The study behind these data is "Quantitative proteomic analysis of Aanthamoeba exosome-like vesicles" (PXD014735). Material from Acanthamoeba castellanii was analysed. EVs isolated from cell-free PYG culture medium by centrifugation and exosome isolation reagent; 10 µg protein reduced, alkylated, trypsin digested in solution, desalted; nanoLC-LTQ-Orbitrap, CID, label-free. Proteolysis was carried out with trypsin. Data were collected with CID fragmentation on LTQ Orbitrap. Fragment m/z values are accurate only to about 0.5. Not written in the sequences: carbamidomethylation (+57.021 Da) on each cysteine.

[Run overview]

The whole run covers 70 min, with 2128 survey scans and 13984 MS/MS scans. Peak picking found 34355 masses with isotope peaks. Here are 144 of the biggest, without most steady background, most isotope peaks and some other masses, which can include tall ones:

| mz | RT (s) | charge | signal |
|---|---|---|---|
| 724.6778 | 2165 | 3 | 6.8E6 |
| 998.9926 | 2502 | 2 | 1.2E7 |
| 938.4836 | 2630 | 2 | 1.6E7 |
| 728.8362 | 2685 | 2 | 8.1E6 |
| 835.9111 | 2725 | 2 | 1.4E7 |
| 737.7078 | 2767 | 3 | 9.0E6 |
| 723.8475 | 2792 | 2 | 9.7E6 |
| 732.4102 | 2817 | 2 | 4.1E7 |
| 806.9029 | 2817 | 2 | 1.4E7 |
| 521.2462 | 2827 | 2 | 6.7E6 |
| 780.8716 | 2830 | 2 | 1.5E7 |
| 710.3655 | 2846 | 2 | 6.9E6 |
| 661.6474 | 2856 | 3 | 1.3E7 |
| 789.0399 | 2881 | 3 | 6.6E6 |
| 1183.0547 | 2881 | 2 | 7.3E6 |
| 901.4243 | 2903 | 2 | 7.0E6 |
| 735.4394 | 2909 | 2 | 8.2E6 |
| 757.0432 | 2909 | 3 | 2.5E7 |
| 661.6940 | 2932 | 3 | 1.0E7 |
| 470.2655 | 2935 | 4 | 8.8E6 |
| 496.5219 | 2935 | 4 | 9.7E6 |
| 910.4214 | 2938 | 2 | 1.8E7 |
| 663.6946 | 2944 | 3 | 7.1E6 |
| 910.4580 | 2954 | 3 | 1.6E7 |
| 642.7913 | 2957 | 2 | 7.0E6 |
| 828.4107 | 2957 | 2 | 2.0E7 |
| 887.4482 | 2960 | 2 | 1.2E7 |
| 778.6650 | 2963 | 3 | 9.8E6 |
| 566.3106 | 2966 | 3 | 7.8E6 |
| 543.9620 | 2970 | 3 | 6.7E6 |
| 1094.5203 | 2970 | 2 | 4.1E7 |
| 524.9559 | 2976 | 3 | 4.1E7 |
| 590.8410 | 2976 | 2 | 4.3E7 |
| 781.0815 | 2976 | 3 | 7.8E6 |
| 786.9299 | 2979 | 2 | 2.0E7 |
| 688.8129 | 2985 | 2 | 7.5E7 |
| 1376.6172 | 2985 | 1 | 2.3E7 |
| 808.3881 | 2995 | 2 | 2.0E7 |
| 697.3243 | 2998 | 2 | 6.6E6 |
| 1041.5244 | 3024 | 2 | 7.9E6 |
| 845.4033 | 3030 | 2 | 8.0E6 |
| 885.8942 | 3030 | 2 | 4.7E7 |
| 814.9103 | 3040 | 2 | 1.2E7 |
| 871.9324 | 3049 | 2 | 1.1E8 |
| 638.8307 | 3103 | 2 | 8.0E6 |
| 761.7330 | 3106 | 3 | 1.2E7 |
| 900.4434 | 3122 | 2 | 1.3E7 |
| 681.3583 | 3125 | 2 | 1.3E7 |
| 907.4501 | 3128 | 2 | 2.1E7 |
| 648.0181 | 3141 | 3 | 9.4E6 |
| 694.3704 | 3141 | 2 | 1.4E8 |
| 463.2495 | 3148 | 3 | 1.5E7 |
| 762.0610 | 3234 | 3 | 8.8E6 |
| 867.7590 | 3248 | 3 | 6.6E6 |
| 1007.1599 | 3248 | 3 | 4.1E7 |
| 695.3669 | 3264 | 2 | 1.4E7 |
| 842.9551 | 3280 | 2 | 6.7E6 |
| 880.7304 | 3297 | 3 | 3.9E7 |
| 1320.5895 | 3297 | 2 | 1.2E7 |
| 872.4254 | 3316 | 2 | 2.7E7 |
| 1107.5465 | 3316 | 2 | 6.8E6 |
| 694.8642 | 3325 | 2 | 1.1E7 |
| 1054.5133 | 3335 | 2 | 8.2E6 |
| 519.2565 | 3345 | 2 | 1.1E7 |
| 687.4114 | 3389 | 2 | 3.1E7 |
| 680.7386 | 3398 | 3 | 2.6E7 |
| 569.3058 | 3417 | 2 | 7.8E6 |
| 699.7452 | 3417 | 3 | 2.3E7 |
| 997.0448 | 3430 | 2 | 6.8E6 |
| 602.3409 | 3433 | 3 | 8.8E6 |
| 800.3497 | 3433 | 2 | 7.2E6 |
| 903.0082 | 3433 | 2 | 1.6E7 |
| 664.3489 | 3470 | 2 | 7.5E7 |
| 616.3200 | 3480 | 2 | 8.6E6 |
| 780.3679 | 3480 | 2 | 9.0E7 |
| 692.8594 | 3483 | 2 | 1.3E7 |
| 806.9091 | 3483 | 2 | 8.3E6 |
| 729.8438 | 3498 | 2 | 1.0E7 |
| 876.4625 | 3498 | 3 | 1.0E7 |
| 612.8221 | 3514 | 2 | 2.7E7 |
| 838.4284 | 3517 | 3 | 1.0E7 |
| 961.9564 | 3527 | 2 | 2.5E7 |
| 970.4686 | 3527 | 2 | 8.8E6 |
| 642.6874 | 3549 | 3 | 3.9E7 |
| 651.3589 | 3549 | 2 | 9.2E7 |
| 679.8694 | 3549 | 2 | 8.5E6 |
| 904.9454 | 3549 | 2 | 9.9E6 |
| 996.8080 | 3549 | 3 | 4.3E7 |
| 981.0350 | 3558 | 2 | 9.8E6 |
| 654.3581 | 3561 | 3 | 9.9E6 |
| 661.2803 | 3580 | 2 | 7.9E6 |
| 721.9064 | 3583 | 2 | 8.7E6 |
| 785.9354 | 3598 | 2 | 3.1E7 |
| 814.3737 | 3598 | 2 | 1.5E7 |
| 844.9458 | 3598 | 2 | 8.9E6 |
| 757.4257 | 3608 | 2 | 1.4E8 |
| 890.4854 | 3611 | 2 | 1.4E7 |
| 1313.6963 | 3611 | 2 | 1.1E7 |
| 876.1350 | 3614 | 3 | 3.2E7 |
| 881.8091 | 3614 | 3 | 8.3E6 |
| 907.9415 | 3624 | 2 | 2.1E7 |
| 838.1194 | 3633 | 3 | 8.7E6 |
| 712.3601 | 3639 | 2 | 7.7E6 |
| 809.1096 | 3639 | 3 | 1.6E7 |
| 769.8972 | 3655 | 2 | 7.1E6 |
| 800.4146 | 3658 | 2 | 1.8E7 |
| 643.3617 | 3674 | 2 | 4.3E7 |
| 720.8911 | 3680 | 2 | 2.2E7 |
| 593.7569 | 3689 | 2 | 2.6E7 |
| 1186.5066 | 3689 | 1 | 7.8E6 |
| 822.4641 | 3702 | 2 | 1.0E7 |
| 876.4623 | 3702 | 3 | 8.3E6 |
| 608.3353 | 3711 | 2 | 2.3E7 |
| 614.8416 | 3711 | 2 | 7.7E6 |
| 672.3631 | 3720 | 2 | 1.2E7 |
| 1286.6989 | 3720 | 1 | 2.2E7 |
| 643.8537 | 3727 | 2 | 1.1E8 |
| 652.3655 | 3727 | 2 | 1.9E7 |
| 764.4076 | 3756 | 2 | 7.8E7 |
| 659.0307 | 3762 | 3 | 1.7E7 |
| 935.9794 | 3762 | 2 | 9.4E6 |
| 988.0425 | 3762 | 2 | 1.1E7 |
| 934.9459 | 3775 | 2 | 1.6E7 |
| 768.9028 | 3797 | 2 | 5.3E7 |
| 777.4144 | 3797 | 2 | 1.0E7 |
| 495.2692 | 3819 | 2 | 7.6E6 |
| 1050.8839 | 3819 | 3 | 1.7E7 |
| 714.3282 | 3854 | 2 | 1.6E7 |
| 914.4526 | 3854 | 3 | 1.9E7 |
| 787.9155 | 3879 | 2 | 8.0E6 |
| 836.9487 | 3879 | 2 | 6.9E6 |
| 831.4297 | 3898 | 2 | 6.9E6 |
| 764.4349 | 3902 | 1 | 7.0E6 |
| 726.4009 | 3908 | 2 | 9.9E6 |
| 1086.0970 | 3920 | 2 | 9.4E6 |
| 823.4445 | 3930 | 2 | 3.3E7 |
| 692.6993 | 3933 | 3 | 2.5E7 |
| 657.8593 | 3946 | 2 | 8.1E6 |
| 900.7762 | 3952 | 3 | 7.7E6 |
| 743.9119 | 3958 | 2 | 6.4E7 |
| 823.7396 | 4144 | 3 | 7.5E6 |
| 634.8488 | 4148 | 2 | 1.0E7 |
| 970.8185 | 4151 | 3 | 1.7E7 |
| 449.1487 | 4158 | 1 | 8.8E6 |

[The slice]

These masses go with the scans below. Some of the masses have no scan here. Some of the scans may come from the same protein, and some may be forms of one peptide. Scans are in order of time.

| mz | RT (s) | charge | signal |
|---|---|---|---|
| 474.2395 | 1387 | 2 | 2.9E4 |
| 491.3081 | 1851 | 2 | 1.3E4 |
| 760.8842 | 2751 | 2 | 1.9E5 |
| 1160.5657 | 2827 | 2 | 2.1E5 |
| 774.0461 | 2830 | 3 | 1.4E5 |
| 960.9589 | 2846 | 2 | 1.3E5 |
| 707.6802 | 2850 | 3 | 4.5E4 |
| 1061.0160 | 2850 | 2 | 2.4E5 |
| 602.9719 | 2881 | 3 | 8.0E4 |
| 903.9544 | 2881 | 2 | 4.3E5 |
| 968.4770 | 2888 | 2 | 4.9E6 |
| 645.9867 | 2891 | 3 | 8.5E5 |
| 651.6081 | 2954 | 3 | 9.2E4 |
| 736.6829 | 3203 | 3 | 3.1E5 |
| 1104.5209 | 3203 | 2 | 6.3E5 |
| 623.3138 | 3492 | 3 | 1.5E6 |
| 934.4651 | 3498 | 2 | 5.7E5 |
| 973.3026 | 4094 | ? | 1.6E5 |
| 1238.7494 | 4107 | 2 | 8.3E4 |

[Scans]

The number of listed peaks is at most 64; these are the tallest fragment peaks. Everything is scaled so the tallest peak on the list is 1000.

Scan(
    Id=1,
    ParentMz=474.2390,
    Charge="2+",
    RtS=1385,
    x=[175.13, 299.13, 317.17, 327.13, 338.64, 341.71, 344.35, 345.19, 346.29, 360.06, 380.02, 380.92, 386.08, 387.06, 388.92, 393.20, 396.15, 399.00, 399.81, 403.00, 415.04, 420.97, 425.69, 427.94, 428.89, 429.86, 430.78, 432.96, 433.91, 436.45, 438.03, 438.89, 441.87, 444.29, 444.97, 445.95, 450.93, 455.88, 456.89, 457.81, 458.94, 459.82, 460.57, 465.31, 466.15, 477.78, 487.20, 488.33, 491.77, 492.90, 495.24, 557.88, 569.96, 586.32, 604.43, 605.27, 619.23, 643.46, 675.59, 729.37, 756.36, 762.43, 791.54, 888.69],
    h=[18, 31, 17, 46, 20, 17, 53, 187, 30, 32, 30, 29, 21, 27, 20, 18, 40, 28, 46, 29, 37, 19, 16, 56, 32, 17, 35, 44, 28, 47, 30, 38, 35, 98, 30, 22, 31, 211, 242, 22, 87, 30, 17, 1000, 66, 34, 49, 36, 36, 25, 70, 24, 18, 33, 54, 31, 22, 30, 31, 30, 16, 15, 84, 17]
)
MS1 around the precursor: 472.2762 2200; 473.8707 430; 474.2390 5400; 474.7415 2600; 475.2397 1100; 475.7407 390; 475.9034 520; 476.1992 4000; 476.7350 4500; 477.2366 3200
Top hit: QGSACVGLR
P(correct): 0.80
Other possibilities: none close
Protein: 20S proteasome alpha subunit F, putative (ACA1_194920, L8H5G5), if the peptide is right
Identified fragments:
175.13 y1
344.35 b4
345.19 y3
444.29 y4
465.31 p-H2O(2+)
487.20 b5-NH3
604.43 y5

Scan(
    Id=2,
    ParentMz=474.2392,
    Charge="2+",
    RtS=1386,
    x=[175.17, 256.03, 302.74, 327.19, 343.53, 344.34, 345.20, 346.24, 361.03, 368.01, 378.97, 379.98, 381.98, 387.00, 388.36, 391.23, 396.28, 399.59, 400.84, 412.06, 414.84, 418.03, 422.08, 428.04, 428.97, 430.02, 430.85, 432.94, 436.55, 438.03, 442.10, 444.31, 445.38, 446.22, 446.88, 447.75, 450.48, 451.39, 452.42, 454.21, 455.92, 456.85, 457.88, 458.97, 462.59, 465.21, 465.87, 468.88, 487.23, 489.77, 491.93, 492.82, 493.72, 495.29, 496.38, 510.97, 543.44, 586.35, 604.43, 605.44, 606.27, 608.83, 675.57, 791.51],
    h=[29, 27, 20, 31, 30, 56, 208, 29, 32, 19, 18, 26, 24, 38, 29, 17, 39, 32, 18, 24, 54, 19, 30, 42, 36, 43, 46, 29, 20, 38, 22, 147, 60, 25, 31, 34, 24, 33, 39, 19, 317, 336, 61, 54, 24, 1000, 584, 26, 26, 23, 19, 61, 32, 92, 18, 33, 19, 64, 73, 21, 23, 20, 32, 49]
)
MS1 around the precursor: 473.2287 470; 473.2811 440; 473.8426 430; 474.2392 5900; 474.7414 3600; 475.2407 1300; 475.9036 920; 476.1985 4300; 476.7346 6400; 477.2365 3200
Top hit: QGSACVGLR
P(correct): 0.75
Other possibilities: none close
Protein: 20S proteasome alpha subunit F, putative (ACA1_194920, L8H5G5), if the peptide is right
Identified fragments:
175.17 y1
344.34 b4
345.20 y3
444.31 y4
445.38 y4 iso1
465.21 p-H2O(2+)
487.23 b5-NH3
604.43 y5
605.44 y5 iso1

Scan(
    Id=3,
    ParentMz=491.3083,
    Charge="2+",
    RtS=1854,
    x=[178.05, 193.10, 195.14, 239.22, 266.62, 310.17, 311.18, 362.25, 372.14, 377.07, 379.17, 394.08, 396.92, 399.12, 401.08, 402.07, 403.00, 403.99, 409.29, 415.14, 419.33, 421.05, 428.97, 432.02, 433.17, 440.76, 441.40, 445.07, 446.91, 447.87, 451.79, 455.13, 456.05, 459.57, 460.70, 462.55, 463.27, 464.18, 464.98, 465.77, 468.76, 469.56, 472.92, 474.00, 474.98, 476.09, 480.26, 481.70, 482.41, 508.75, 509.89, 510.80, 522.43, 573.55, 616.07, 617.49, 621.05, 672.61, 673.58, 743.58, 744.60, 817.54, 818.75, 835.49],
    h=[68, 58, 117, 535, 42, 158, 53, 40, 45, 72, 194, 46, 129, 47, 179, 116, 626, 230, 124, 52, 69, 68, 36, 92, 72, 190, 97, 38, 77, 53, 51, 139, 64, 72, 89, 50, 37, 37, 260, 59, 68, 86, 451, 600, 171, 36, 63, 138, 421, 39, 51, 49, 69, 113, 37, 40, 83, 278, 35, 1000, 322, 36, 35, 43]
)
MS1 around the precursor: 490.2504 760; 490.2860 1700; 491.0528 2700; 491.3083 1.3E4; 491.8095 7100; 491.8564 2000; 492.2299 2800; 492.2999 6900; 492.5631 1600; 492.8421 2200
Top hit: THAVLVTLK
P(correct): 0.99
Other possibilities: none close
Protein: 20S proteasome alpha subunit F, putative (ACA1_194920, L8H5G5)
Identified fragments:
239.22 b2
310.17 b3
409.29 b4
432.02 y8-H2O(2+)
482.41 p-H2O(2+)
522.43 b5
573.55 y5
672.61 y6
673.58 y6 iso1
743.58 y7
744.60 y7 iso1
817.54 b8-H2O
835.49 b8

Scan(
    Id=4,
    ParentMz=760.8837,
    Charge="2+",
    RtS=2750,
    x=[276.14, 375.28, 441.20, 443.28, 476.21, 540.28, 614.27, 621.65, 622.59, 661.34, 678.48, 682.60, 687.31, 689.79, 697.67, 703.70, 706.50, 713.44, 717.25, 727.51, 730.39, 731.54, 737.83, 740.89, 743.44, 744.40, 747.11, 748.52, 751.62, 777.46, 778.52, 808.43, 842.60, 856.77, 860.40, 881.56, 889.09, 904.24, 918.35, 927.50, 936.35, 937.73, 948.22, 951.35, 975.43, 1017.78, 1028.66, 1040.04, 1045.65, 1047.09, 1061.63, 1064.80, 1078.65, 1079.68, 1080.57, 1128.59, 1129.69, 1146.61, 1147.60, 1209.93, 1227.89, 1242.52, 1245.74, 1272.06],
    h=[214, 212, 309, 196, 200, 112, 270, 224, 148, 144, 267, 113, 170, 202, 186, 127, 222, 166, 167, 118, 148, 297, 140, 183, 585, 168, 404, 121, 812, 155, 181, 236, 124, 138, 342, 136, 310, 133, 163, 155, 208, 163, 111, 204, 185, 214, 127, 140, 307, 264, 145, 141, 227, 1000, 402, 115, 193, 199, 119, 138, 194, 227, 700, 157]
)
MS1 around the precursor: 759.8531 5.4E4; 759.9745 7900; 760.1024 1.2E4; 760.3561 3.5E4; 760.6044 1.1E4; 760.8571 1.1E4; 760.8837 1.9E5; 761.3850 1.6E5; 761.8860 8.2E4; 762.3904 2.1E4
Top hit: LGLTEAQFNATVQE
P(correct): 0.90
Other possibilities: none close
Protein: Uncharacterized protein (ACA1_314550, L8HGF5)
Identified fragments:
276.14 y2
375.28 y3
476.21 y4
661.34 y6
713.44 b7
751.62 p-H2O(2+)
808.43 y7
860.40 b8
936.35 y8
1045.65 b10
1128.59 b11-H2O
1129.69 b11-NH3
1146.61 b11
1147.60 b11 iso1
1245.74 b12

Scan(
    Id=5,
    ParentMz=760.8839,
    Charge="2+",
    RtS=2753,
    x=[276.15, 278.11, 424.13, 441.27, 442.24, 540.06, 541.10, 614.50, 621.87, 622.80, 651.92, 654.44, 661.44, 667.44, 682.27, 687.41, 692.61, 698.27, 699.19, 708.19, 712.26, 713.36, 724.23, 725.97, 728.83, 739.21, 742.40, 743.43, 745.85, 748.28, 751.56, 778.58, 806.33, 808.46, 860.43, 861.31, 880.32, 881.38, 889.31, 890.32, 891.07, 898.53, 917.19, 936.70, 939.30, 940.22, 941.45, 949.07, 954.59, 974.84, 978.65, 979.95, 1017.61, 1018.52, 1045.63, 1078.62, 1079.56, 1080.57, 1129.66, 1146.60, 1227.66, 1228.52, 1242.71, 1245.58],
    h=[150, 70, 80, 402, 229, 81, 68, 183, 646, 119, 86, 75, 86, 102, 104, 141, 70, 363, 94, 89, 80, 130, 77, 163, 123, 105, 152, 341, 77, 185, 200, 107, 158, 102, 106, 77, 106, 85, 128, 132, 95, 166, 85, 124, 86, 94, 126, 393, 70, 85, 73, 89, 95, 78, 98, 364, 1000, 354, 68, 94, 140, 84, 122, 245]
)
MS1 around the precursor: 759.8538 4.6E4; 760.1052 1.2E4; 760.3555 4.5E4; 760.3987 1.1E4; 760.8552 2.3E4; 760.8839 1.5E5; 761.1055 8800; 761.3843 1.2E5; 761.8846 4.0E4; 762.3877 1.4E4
The same precursor as scan 4 and at about the same time. Shared peaks include scan 4's b7, b8, b10, b11, b12, y2, y6 and y7.
Top hit: LGLTEAQFNATVQE
P(correct): 0.90
Other possibilities: none close
Protein: Uncharacterized protein (ACA1_314550, L8HGF5)
Identified fragments:
276.15 y2
661.44 y6
713.36 b7
808.46 y7
860.43 b8
1045.63 b10
1129.66 b11-NH3
1146.60 b11
1227.66 b12-H2O
1228.52 b12-H2O iso1
1245.58 b12

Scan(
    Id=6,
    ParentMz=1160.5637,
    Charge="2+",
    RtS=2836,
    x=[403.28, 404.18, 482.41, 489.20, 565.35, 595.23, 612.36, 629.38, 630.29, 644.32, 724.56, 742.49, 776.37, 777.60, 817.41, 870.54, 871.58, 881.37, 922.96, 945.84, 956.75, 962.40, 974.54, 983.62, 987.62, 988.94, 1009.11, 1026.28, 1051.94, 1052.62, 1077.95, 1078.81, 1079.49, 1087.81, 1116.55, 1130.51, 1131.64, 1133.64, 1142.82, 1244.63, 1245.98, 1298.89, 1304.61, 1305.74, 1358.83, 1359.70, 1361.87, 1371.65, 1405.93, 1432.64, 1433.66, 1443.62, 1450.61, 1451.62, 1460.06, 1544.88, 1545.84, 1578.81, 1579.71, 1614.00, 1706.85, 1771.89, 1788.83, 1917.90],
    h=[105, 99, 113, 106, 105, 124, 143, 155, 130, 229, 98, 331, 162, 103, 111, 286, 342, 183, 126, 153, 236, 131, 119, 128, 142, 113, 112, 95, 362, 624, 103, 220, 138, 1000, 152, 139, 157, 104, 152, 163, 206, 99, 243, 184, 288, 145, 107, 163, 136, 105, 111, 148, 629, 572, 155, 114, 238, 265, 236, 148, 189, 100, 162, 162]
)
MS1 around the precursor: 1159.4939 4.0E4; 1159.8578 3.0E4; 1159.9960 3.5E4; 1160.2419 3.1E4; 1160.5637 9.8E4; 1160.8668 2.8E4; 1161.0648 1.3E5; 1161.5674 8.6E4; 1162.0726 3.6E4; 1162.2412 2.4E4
Top hit: LIEGSELKPYLDSVDEEGQAQ
P(correct): 0.99
Other possibilities: none close
Protein: 20S proteasome alpha subunit F, putative (ACA1_194920, L8H5G5)
Identified fragments:
403.28 y4
482.41 b5-H2O
629.38 b6
644.32 y6-NH3
724.56 b7-H2O
742.49 b7
776.37 y7
870.54 b8
962.40 y9
1051.94 b19(2+)
1087.81 b20(2+)
1130.51 b10
1358.83 b12
1359.70 b12 iso1
1432.64 y13-H2O
1433.66 y13-NH3
1450.61 y13
1451.62 y13 iso1
1544.88 b14
1578.81 y14
1579.71 y14 iso1
1771.89 b16-NH3
1788.83 b16
1917.90 b17

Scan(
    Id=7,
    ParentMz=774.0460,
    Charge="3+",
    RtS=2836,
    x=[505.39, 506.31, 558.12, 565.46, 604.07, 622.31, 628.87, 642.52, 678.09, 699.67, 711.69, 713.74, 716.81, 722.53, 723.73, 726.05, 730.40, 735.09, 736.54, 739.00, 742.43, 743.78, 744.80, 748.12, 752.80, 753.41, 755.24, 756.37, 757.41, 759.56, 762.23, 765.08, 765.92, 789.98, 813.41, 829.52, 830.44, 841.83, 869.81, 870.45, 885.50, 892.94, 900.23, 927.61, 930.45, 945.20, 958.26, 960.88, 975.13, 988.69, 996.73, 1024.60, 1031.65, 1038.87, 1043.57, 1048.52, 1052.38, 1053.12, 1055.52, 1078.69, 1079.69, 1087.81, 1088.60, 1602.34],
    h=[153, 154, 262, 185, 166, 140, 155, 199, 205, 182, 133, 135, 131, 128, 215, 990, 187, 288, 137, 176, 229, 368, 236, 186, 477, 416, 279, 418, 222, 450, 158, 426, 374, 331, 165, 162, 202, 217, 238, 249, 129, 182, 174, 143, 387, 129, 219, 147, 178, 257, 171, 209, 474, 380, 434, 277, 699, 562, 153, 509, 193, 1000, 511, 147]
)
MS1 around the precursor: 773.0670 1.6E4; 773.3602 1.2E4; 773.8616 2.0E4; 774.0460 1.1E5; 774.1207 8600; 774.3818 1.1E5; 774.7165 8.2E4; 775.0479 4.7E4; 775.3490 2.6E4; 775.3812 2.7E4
Same neutral mass as scan 6, in a different charge state and at about the same time. Recurring here: that scan's b7, b8, b19(2+) and b20(2+).
Top hit: LIEGSELKPYLDSVDEEGQAQ
P(correct): 0.80
Other possibilities: none close
Protein: 20S proteasome alpha subunit F, putative (ACA1_194920, L8H5G5), if the peptide is right
Identified fragments:
622.31 b11(2+)
723.73 b13(2+)
742.43 b7
789.98 y14(2+)
830.44 b15(2+)
870.45 b8
1052.38 b19(2+)
1078.69 b20-H2O(2+)
1087.81 b20(2+)

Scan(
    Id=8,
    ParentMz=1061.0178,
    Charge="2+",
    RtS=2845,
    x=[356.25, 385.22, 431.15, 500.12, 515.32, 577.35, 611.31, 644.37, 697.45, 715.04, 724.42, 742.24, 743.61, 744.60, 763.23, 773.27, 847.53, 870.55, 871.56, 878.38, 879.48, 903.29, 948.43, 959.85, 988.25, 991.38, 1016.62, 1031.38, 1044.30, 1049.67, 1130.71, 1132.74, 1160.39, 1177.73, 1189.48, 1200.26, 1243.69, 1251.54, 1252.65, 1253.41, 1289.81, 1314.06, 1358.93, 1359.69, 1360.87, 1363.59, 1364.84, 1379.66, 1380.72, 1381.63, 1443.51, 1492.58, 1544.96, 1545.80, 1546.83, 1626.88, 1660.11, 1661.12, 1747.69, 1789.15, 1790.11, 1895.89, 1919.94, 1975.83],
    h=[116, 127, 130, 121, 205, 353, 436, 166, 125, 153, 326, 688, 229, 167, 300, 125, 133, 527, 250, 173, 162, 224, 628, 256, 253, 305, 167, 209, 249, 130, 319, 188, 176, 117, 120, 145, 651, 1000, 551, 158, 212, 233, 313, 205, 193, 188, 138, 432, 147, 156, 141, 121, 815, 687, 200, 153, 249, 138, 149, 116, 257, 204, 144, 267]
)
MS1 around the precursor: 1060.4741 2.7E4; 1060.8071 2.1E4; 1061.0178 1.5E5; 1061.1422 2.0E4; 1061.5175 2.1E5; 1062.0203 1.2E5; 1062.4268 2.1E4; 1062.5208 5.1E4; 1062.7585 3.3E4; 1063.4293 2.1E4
Against scan 6, this peptide measures about 199.09 Da lighter. Recurring here: scan 6's b7, b8, b10, b12, b14 and b16. Shifted by that mass, divided by the ion's charge: scan 6's b20(2+) to 988.25 (b18(2+) here), y7 to 577.35 (y5 here), y9 to 763.23 (y7 here), y13 to 1251.54 (y11 here), y14 to 1379.66 (y12 here).
Top hit: LIEGSELKPYLDSVDEEGQ
P(correct): 0.99
Other possibilities: none close
Protein: 20S proteasome alpha subunit F, putative (ACA1_194920, L8H5G5)
Identified fragments:
356.25 b3
385.22 a4
500.12 b5
577.35 y5
611.31 b6-H2O
724.42 b7-H2O
742.24 b7
763.23 y7
870.55 b8
871.56 b8 iso1
878.38 y8
988.25 b18(2+)
991.38 y9
1130.71 b10
1243.69 b11
1251.54 y11
1252.65 y11 iso1
1358.93 b12
1379.66 y12
1380.72 y12 iso1
1492.58 y13
1544.96 b14
1545.80 b14 iso1
1660.11 b15
1661.12 b15 iso1
1789.15 b16

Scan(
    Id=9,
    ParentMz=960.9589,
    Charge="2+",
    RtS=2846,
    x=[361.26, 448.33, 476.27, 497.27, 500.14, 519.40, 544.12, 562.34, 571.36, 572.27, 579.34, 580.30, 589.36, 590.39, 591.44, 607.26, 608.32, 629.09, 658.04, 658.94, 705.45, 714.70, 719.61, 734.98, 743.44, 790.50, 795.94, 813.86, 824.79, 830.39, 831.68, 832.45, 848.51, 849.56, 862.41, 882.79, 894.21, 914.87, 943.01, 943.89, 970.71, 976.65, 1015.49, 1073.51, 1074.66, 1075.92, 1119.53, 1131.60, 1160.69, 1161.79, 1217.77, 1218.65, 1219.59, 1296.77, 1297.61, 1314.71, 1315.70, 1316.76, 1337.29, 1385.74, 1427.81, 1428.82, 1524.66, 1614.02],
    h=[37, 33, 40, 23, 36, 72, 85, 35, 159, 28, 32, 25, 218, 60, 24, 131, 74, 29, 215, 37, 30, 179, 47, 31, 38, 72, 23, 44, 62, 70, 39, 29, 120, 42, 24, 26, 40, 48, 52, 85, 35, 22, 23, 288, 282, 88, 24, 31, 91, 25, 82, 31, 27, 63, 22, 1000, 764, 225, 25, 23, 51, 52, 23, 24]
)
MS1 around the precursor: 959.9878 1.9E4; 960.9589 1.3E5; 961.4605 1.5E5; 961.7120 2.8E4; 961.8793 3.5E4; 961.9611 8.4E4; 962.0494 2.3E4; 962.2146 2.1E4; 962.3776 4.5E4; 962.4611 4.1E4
Top hit: GSEGYLPGSPGEASLTGWR
P(correct): 0.99
Other possibilities: none close
Protein: Uncharacterized protein (ACA1_314550, L8HGF5)
Identified fragments:
361.26 y2
476.27 b5-H2O
519.40 y4
579.34 a6
589.36 b6-H2O
590.39 b6-H2O iso1
607.26 b6
658.04 y13(2+)
714.70 y14(2+)
719.61 y6
743.44 b8-H2O
790.50 y7
795.94 y15(2+)
830.39 b9-H2O
848.51 b9
849.56 b9 iso1
976.65 y9
1073.51 y10
1131.60 b12
1160.69 y11
1161.79 y11 iso1
1217.77 y12
1218.65 y12 iso1
1296.77 y13-H2O
1314.71 y13
1315.70 y13 iso1
1427.81 y14
1428.82 y14 iso1

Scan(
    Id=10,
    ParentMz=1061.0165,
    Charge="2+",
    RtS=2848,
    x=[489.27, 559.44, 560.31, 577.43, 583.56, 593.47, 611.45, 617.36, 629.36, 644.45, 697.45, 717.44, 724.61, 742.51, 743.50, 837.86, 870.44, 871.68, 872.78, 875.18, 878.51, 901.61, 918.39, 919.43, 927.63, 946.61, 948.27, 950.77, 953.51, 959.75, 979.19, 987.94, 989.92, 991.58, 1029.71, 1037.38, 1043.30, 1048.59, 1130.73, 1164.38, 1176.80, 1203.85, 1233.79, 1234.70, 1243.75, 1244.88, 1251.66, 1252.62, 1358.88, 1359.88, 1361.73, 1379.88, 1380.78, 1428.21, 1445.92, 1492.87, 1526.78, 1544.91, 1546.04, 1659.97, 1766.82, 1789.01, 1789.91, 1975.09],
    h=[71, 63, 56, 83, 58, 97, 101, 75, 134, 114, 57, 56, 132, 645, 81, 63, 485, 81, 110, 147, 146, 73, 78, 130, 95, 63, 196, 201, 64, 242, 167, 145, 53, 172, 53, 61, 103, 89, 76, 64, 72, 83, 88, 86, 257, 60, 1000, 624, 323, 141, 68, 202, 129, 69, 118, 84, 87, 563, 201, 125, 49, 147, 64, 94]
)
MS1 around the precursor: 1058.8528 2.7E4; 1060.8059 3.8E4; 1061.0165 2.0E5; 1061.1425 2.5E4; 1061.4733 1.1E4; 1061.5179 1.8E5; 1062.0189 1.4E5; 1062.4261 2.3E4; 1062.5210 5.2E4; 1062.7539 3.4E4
Same precursor as scan 8 and at about the same time. Shared peaks include scan 8's b15, b16, y5, y8, y9, y11, y12 and y13.
Top hit: LIEGSELKPYLDSVDEEGQ
P(correct): 0.99
Other possibilities: none close
Protein: 20S proteasome alpha subunit F, putative (ACA1_194920, L8H5G5)
Identified fragments:
559.44 y5-H2O
577.43 y5
611.45 b6-H2O
629.36 b6
724.61 b7-H2O
742.51 b7
743.50 b7 iso1
870.44 b8
878.51 y8
948.27 y17(2+)
950.77 b17-H2O(2+) or b9-NH3
959.75 b17(2+)
991.58 y9
1130.73 b10
1243.75 b11
1244.88 b11 iso1
1251.66 y11
1252.62 y11 iso1
1358.88 b12
1359.88 b12 iso1
1361.73 y12-H2O
1379.88 y12
1380.78 y12 iso1
1445.92 b13
1492.87 y13
1544.91 b14
1546.04 b14 iso1
1659.97 b15
1789.01 b16
1789.91 b16 iso1
1975.09 b18

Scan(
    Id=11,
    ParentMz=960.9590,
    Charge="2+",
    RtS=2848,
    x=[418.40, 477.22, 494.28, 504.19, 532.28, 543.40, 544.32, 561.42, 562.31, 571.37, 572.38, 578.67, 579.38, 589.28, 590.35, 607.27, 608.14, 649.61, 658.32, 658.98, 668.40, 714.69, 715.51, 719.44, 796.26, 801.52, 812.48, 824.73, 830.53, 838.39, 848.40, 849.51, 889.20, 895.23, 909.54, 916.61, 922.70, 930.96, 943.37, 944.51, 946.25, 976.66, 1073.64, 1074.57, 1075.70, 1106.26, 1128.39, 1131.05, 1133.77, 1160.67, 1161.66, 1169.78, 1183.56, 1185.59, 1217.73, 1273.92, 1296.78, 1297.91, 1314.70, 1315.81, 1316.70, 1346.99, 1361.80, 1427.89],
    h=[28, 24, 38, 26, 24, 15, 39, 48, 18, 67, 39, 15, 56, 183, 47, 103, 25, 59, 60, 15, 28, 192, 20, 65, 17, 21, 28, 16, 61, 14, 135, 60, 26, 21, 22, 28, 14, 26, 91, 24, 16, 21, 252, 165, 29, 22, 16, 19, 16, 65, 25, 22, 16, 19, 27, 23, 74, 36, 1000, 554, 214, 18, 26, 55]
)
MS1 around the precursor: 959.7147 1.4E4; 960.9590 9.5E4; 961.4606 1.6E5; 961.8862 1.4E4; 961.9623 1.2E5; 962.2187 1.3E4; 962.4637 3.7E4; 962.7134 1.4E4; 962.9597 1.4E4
The same precursor as scan 9 and at about the same time. The peaks in common include scan 9's y6, y9, y10, y11, y12, y13, y14 and y14(2+).
Top hit: GSEGYLPGSPGEASLTGWR
P(correct): 0.99
Other possibilities: none close
Protein: Uncharacterized protein (ACA1_314550, L8HGF5)
Identified fragments:
418.40 y3
494.28 b5
579.38 a6
589.28 b6-H2O
607.27 b6
608.14 b6 iso1
714.69 y14(2+)
719.44 y6
830.53 b9-H2O
848.40 b9
849.51 b9 iso1
889.20 y17(2+)
976.66 y9
1073.64 y10
1074.57 y10 iso1
1160.67 y11
1161.66 y11 iso1
1217.73 y12
1296.78 y13-H2O
1297.91 y13-H2O iso1
1314.70 y13
1315.81 y13 iso1
1427.89 y14

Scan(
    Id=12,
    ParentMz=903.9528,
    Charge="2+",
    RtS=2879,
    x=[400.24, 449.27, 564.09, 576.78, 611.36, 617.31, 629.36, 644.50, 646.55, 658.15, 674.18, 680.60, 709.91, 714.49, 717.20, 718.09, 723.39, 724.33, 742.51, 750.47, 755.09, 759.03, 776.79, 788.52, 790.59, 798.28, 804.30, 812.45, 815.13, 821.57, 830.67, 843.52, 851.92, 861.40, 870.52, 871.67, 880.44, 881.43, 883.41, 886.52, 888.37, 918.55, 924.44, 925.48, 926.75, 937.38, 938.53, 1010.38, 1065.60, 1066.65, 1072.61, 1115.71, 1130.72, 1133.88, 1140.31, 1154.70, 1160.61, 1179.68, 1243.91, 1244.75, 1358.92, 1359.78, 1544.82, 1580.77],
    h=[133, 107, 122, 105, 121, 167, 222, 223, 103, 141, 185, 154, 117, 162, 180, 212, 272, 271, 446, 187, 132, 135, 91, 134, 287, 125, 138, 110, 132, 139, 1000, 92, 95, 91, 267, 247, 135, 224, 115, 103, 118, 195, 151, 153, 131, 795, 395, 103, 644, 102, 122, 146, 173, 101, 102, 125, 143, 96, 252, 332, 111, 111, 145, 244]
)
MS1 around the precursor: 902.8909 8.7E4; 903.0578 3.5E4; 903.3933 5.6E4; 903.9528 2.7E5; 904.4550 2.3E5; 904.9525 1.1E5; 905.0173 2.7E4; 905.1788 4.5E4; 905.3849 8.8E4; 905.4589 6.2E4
Relative to scan 10, this peptide measures about 314.13 Da lighter. Shared peaks include scan 10's b6, b7, b8, b10, b12 and b14. Moved by the same mass: scan 10's y11 to 937.38 (y8 here), y12 to 1065.60 (y9 here).
Top hit: LIEGSELKPYLDSVDE
P(correct): 0.99
Other possibilities: none close
Protein: 20S proteasome alpha subunit F, putative (ACA1_194920, L8H5G5)
Identified fragments:
449.27 y4
611.36 b6-H2O
629.36 b6
714.49 a7
742.51 b7
830.67 b15(2+)
870.52 b8
937.38 y8
938.53 y8 iso1
1065.60 y9
1066.65 y9 iso1
1130.72 b10
1160.61 y10-H2O
1358.92 b12
1359.78 b12 iso1
1544.82 b14
1580.77 y14

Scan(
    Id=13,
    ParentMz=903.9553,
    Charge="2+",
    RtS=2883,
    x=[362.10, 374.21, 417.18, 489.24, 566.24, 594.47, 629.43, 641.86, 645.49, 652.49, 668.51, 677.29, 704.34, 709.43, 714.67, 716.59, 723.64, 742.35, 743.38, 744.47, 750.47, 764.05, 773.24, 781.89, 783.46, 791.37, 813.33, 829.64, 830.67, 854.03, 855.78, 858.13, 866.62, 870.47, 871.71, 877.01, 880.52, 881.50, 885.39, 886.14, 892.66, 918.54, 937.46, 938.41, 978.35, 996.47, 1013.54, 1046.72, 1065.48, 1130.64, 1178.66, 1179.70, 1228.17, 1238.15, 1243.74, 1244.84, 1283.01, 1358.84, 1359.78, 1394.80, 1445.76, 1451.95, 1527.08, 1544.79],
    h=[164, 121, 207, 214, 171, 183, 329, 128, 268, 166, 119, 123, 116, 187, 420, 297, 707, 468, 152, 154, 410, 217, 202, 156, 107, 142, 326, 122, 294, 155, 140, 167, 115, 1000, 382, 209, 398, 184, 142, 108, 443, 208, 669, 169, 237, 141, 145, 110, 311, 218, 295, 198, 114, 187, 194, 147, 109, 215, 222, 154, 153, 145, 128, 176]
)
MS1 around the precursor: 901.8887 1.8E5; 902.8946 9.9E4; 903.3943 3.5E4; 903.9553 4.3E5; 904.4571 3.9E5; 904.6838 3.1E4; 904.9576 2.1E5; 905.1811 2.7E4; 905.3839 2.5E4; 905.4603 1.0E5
The same precursor as scan 12 and at about the same time. The peaks in common include scan 12's b7, b8, b10, b12, b14, b15(2+), y8 and y9.
Top hit: LIEGSELKPYLDSVDE
P(correct): 0.99
Other possibilities: none close
Protein: 20S proteasome alpha subunit F, putative (ACA1_194920, L8H5G5)
Identified fragments:
362.10 y3
629.43 b6
677.29 y6
723.64 b13(2+)
742.35 b7
743.38 b7 iso1
830.67 b15(2+)
870.47 b8
937.46 y8
938.41 y8 iso1
1065.48 y9
1130.64 b10
1178.66 y10
1179.70 y10 iso1
1243.74 b11
1244.84 b11 iso1
1358.84 b12
1359.78 b12 iso1
1394.80 y12
1445.76 b13
1451.95 y13
1544.79 b14

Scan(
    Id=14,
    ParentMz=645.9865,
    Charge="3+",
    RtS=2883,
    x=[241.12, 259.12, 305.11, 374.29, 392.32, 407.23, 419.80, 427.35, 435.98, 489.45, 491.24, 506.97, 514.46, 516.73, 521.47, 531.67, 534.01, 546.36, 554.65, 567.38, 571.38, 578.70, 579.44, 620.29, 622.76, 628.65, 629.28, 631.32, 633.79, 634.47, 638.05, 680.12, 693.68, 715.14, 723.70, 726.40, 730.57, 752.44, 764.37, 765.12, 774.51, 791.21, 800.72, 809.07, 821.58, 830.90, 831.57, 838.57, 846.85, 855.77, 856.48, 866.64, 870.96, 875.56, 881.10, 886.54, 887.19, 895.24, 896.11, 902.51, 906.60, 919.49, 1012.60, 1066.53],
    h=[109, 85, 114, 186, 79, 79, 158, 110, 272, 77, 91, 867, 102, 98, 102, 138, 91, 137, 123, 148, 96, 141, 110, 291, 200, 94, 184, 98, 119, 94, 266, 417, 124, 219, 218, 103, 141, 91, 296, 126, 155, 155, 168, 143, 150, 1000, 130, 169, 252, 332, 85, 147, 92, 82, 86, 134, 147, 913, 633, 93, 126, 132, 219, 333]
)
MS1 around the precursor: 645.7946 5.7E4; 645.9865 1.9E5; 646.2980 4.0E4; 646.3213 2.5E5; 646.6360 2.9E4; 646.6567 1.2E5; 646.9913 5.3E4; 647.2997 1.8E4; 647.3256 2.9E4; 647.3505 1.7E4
Compared with scan 13, this peptide measures about 129.04 Da heavier. Shared peaks include scan 13's b6, b13(2+) and b15(2+). Moved by the same mass: scan 13's y3 to 491.24 (y4 here), y8 to 1066.53 (y9 here).
Top hit: LIEGSELKPYLDSVDEE
P(correct): 0.99
Other possibilities: none close
Protein: 20S proteasome alpha subunit F, putative (ACA1_194920, L8H5G5)
Identified fragments:
259.12 y2-H2O
392.32 y3
435.98 b8(2+)
491.24 y4
629.28 b6
680.12 b12(2+)
723.70 b13(2+)
791.21 y14(2+)
830.90 b15(2+)
855.77 y15(2+)
895.24 b16(2+)
1066.53 y9

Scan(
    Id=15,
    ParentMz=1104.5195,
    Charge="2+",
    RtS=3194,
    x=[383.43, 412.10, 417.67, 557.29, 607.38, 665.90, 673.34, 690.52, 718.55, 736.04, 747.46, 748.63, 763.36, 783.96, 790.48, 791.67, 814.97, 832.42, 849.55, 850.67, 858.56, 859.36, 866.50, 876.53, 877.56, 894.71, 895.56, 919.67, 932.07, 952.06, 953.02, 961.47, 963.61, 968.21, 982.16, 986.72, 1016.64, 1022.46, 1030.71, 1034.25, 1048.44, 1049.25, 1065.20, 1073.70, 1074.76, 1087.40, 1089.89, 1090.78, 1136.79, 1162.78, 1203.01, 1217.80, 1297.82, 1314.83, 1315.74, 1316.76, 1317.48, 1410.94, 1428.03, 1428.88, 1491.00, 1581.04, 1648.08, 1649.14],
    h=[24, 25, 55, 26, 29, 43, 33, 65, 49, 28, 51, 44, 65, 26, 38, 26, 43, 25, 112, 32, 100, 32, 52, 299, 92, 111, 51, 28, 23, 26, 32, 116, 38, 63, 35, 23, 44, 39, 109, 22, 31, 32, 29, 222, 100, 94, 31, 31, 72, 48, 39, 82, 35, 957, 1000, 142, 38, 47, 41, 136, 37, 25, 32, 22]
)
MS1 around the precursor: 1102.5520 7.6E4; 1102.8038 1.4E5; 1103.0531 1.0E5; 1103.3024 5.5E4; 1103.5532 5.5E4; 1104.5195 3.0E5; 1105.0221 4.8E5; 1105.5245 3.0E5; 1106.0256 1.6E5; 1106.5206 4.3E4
Relative to scan 11, the neutral mass is about 287.12 Da heavier. Recurring here: that scan's y10, y12, y13 and y14. Moved by the same mass: that scan's b6 to 894.71 (b8 here).
Top hit: TWGSEGYLPGSPGEASLTGWR
P(correct): 0.90
Other possibilities: none close
Protein: Uncharacterized protein (ACA1_314550, L8HGF5)
Identified fragments:
763.36 b7-H2O
790.48 y7
866.50 a8
876.53 b8-H2O
877.56 b8-H2O iso1
894.71 b8
895.56 b8 iso1
919.67 y8
963.61 a9
1030.71 b10-H2O
1048.44 b10
1073.70 y10
1074.76 y10 iso1
1217.80 y12
1297.82 y13-NH3
1314.83 y13
1410.94 y14-NH3
1428.03 y14
1648.08 y16
1649.14 y16 iso1

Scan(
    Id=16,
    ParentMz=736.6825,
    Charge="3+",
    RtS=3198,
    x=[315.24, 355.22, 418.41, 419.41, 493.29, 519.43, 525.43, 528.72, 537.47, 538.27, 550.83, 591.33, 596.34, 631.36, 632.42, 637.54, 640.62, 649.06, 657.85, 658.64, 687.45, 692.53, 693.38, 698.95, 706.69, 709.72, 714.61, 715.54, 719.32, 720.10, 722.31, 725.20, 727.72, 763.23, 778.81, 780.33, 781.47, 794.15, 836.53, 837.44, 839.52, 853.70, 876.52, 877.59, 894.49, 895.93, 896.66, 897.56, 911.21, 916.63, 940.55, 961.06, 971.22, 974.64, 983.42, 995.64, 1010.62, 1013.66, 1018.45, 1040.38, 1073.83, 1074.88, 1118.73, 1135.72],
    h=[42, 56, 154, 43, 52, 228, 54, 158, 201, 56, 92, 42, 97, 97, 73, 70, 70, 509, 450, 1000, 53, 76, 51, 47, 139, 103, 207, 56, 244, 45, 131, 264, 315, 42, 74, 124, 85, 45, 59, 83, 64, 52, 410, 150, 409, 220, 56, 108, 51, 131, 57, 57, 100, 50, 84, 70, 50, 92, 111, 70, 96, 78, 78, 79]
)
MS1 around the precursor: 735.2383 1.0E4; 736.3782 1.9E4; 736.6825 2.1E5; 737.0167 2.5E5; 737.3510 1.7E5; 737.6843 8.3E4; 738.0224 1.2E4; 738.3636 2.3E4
Compared with scan 11, the neutral mass is about 287.12 Da heavier. The peaks in common include scan 11's y3, y6, y10 and y14(2+). Moved by the same mass: that scan's b6 to 894.49 (b8 here), b9 to 1135.72 (b11 here).
Top hit: TWGSEGYLPGSPGEASLTGWR
P(correct): 0.90
Other possibilities: none close
Protein: Uncharacterized protein (ACA1_314550, L8HGF5)
Identified fragments:
418.41 y3
419.41 y3 iso1
519.43 y4
537.47 y10(2+)
649.06 y13-H2O(2+)
657.85 y13(2+)
709.72 b14(2+)
714.61 y14(2+)
719.32 y6
876.52 b8-H2O
877.59 b8-H2O iso1
894.49 b8
895.93 b18(2+)
961.06 y19(2+)
1073.83 y10
1074.88 y10 iso1
1135.72 b11

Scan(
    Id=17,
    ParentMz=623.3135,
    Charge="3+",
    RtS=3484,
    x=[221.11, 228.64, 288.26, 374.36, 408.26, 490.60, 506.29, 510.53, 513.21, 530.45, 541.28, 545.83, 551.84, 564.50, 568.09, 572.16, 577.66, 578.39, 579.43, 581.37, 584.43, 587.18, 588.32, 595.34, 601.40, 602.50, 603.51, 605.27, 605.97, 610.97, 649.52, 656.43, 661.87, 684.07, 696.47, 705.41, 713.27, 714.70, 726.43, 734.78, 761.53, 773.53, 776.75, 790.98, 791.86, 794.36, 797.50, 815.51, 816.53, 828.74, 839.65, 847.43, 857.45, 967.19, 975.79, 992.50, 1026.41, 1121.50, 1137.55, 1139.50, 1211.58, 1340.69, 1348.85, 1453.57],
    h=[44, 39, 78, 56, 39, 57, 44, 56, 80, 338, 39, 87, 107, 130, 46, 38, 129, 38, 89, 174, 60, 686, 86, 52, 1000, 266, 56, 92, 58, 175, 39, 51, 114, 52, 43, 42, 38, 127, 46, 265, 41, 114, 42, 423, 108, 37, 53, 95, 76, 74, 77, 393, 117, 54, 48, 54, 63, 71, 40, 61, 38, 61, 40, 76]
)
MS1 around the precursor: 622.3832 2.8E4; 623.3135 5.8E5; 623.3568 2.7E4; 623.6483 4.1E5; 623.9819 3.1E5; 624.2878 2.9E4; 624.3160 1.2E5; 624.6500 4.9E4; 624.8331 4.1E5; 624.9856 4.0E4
Top hit: KFPEFEDCTLAELIR
P(correct): 0.99
Other possibilities: none close
Protein: 20S proteasome alpha subunit F, putative (ACA1_194920, L8H5G5)
Identified fragments:
288.26 y2
408.26 y7(2+)
530.45 y4
545.83 y9(2+)
577.66 b9(2+)
584.43 y5-NH3
601.40 y5
602.50 y5 iso1
649.52 b5
684.07 y11(2+)
696.47 y6-H2O
714.70 y6
734.78 b12(2+)
790.98 b13(2+)
815.51 y7
847.43 b14(2+)
1137.55 b9-NH3

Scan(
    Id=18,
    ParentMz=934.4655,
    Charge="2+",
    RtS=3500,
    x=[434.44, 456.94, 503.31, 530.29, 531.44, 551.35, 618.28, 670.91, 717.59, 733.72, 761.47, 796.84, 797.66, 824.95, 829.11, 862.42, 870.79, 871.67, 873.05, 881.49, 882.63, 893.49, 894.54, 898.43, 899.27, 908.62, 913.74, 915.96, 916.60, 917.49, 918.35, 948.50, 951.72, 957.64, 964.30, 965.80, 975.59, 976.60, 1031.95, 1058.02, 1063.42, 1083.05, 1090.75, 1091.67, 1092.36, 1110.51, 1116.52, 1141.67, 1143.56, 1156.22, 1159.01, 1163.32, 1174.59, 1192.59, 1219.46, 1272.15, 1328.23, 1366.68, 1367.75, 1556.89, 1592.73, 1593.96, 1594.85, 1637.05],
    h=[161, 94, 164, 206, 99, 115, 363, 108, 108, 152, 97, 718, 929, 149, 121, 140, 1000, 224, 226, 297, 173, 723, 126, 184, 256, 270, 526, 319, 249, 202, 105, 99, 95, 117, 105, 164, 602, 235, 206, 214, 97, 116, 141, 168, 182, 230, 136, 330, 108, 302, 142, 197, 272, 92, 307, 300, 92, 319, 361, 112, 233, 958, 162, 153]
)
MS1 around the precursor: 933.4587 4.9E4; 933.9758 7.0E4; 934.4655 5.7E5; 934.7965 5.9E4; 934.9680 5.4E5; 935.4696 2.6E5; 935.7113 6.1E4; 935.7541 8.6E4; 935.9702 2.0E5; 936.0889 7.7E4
Top hit: KFPEFEDCTLAELIR
P(correct): 0.95
Other possibilities: none close
Protein: 20S proteasome alpha subunit F, putative (ACA1_194920, L8H5G5)
Identified fragments:
530.29 y4
531.44 y4 iso1
761.47 b6-NH3
796.84 y13(2+)
870.79 y14(2+)
893.49 b7
894.54 b7 iso1
975.59 y8
976.60 y8 iso1
1219.46 y10
1366.68 y11
1592.73 y13

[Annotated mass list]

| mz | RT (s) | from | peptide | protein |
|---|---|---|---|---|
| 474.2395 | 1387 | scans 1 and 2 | QGSACVGLR (uncertain) | 20S proteasome alpha subunit F, putative (L8H5G5), if the peptide is right |
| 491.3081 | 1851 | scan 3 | THAVLVTLK | 20S proteasome alpha subunit F, putative (L8H5G5) |
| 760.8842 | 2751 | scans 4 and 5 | LGLTEAQFNATVQE | Uncharacterized protein (L8HGF5) |
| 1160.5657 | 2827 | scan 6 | LIEGSELKPYLDSVDEEGQAQ | 20S proteasome alpha subunit F, putative (L8H5G5) |
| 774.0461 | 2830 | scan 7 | LIEGSELKPYLDSVDEEGQAQ (uncertain) | 20S proteasome alpha subunit F, putative (L8H5G5), if the peptide is right |
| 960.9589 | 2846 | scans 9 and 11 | GSEGYLPGSPGEASLTGWR | Uncharacterized protein (L8HGF5) |
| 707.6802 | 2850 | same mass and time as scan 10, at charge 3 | LIEGSELKPYLDSVDEEGQ | 20S proteasome alpha subunit F, putative (L8H5G5) |
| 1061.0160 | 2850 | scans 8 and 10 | LIEGSELKPYLDSVDEEGQ | 20S proteasome alpha subunit F, putative (L8H5G5) |
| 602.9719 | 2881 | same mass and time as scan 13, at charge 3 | LIEGSELKPYLDSVDE | 20S proteasome alpha subunit F, putative (L8H5G5) |
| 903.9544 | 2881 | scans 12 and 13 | LIEGSELKPYLDSVDE | 20S proteasome alpha subunit F, putative (L8H5G5) |
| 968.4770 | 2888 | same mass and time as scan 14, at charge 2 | LIEGSELKPYLDSVDEE | 20S proteasome alpha subunit F, putative (L8H5G5) |
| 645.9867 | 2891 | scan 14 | LIEGSELKPYLDSVDEE | 20S proteasome alpha subunit F, putative (L8H5G5) |
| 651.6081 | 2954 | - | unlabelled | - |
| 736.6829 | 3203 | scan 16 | TWGSEGYLPGSPGEASLTGWR | Uncharacterized protein (L8HGF5) |
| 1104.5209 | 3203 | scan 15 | TWGSEGYLPGSPGEASLTGWR | Uncharacterized protein (L8HGF5) |
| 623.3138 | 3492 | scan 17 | KFPEFEDCTLAELIR | 20S proteasome alpha subunit F, putative (L8H5G5) |
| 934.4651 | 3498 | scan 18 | KFPEFEDCTLAELIR | 20S proteasome alpha subunit F, putative (L8H5G5) |
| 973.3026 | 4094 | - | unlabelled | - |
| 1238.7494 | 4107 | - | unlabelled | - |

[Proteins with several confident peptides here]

- Scans 3, 6, 8, 10, 12, 13, 14, 17 and 18: 6 peptides of 20S proteasome alpha subunit F, putative (ACA1_194920, L8H5G5). These scans cover residues 42-50, 175-189 and 225-245 of its 249 residues. Scans 1, 2 and 7 may belong here too.
- Scans 4, 5, 9, 11, 15 and 16: 3 peptides of Uncharacterized protein (ACA1_314550, L8HGF5). These scans cover residues 38-58 and 61-74 of its 174 residues.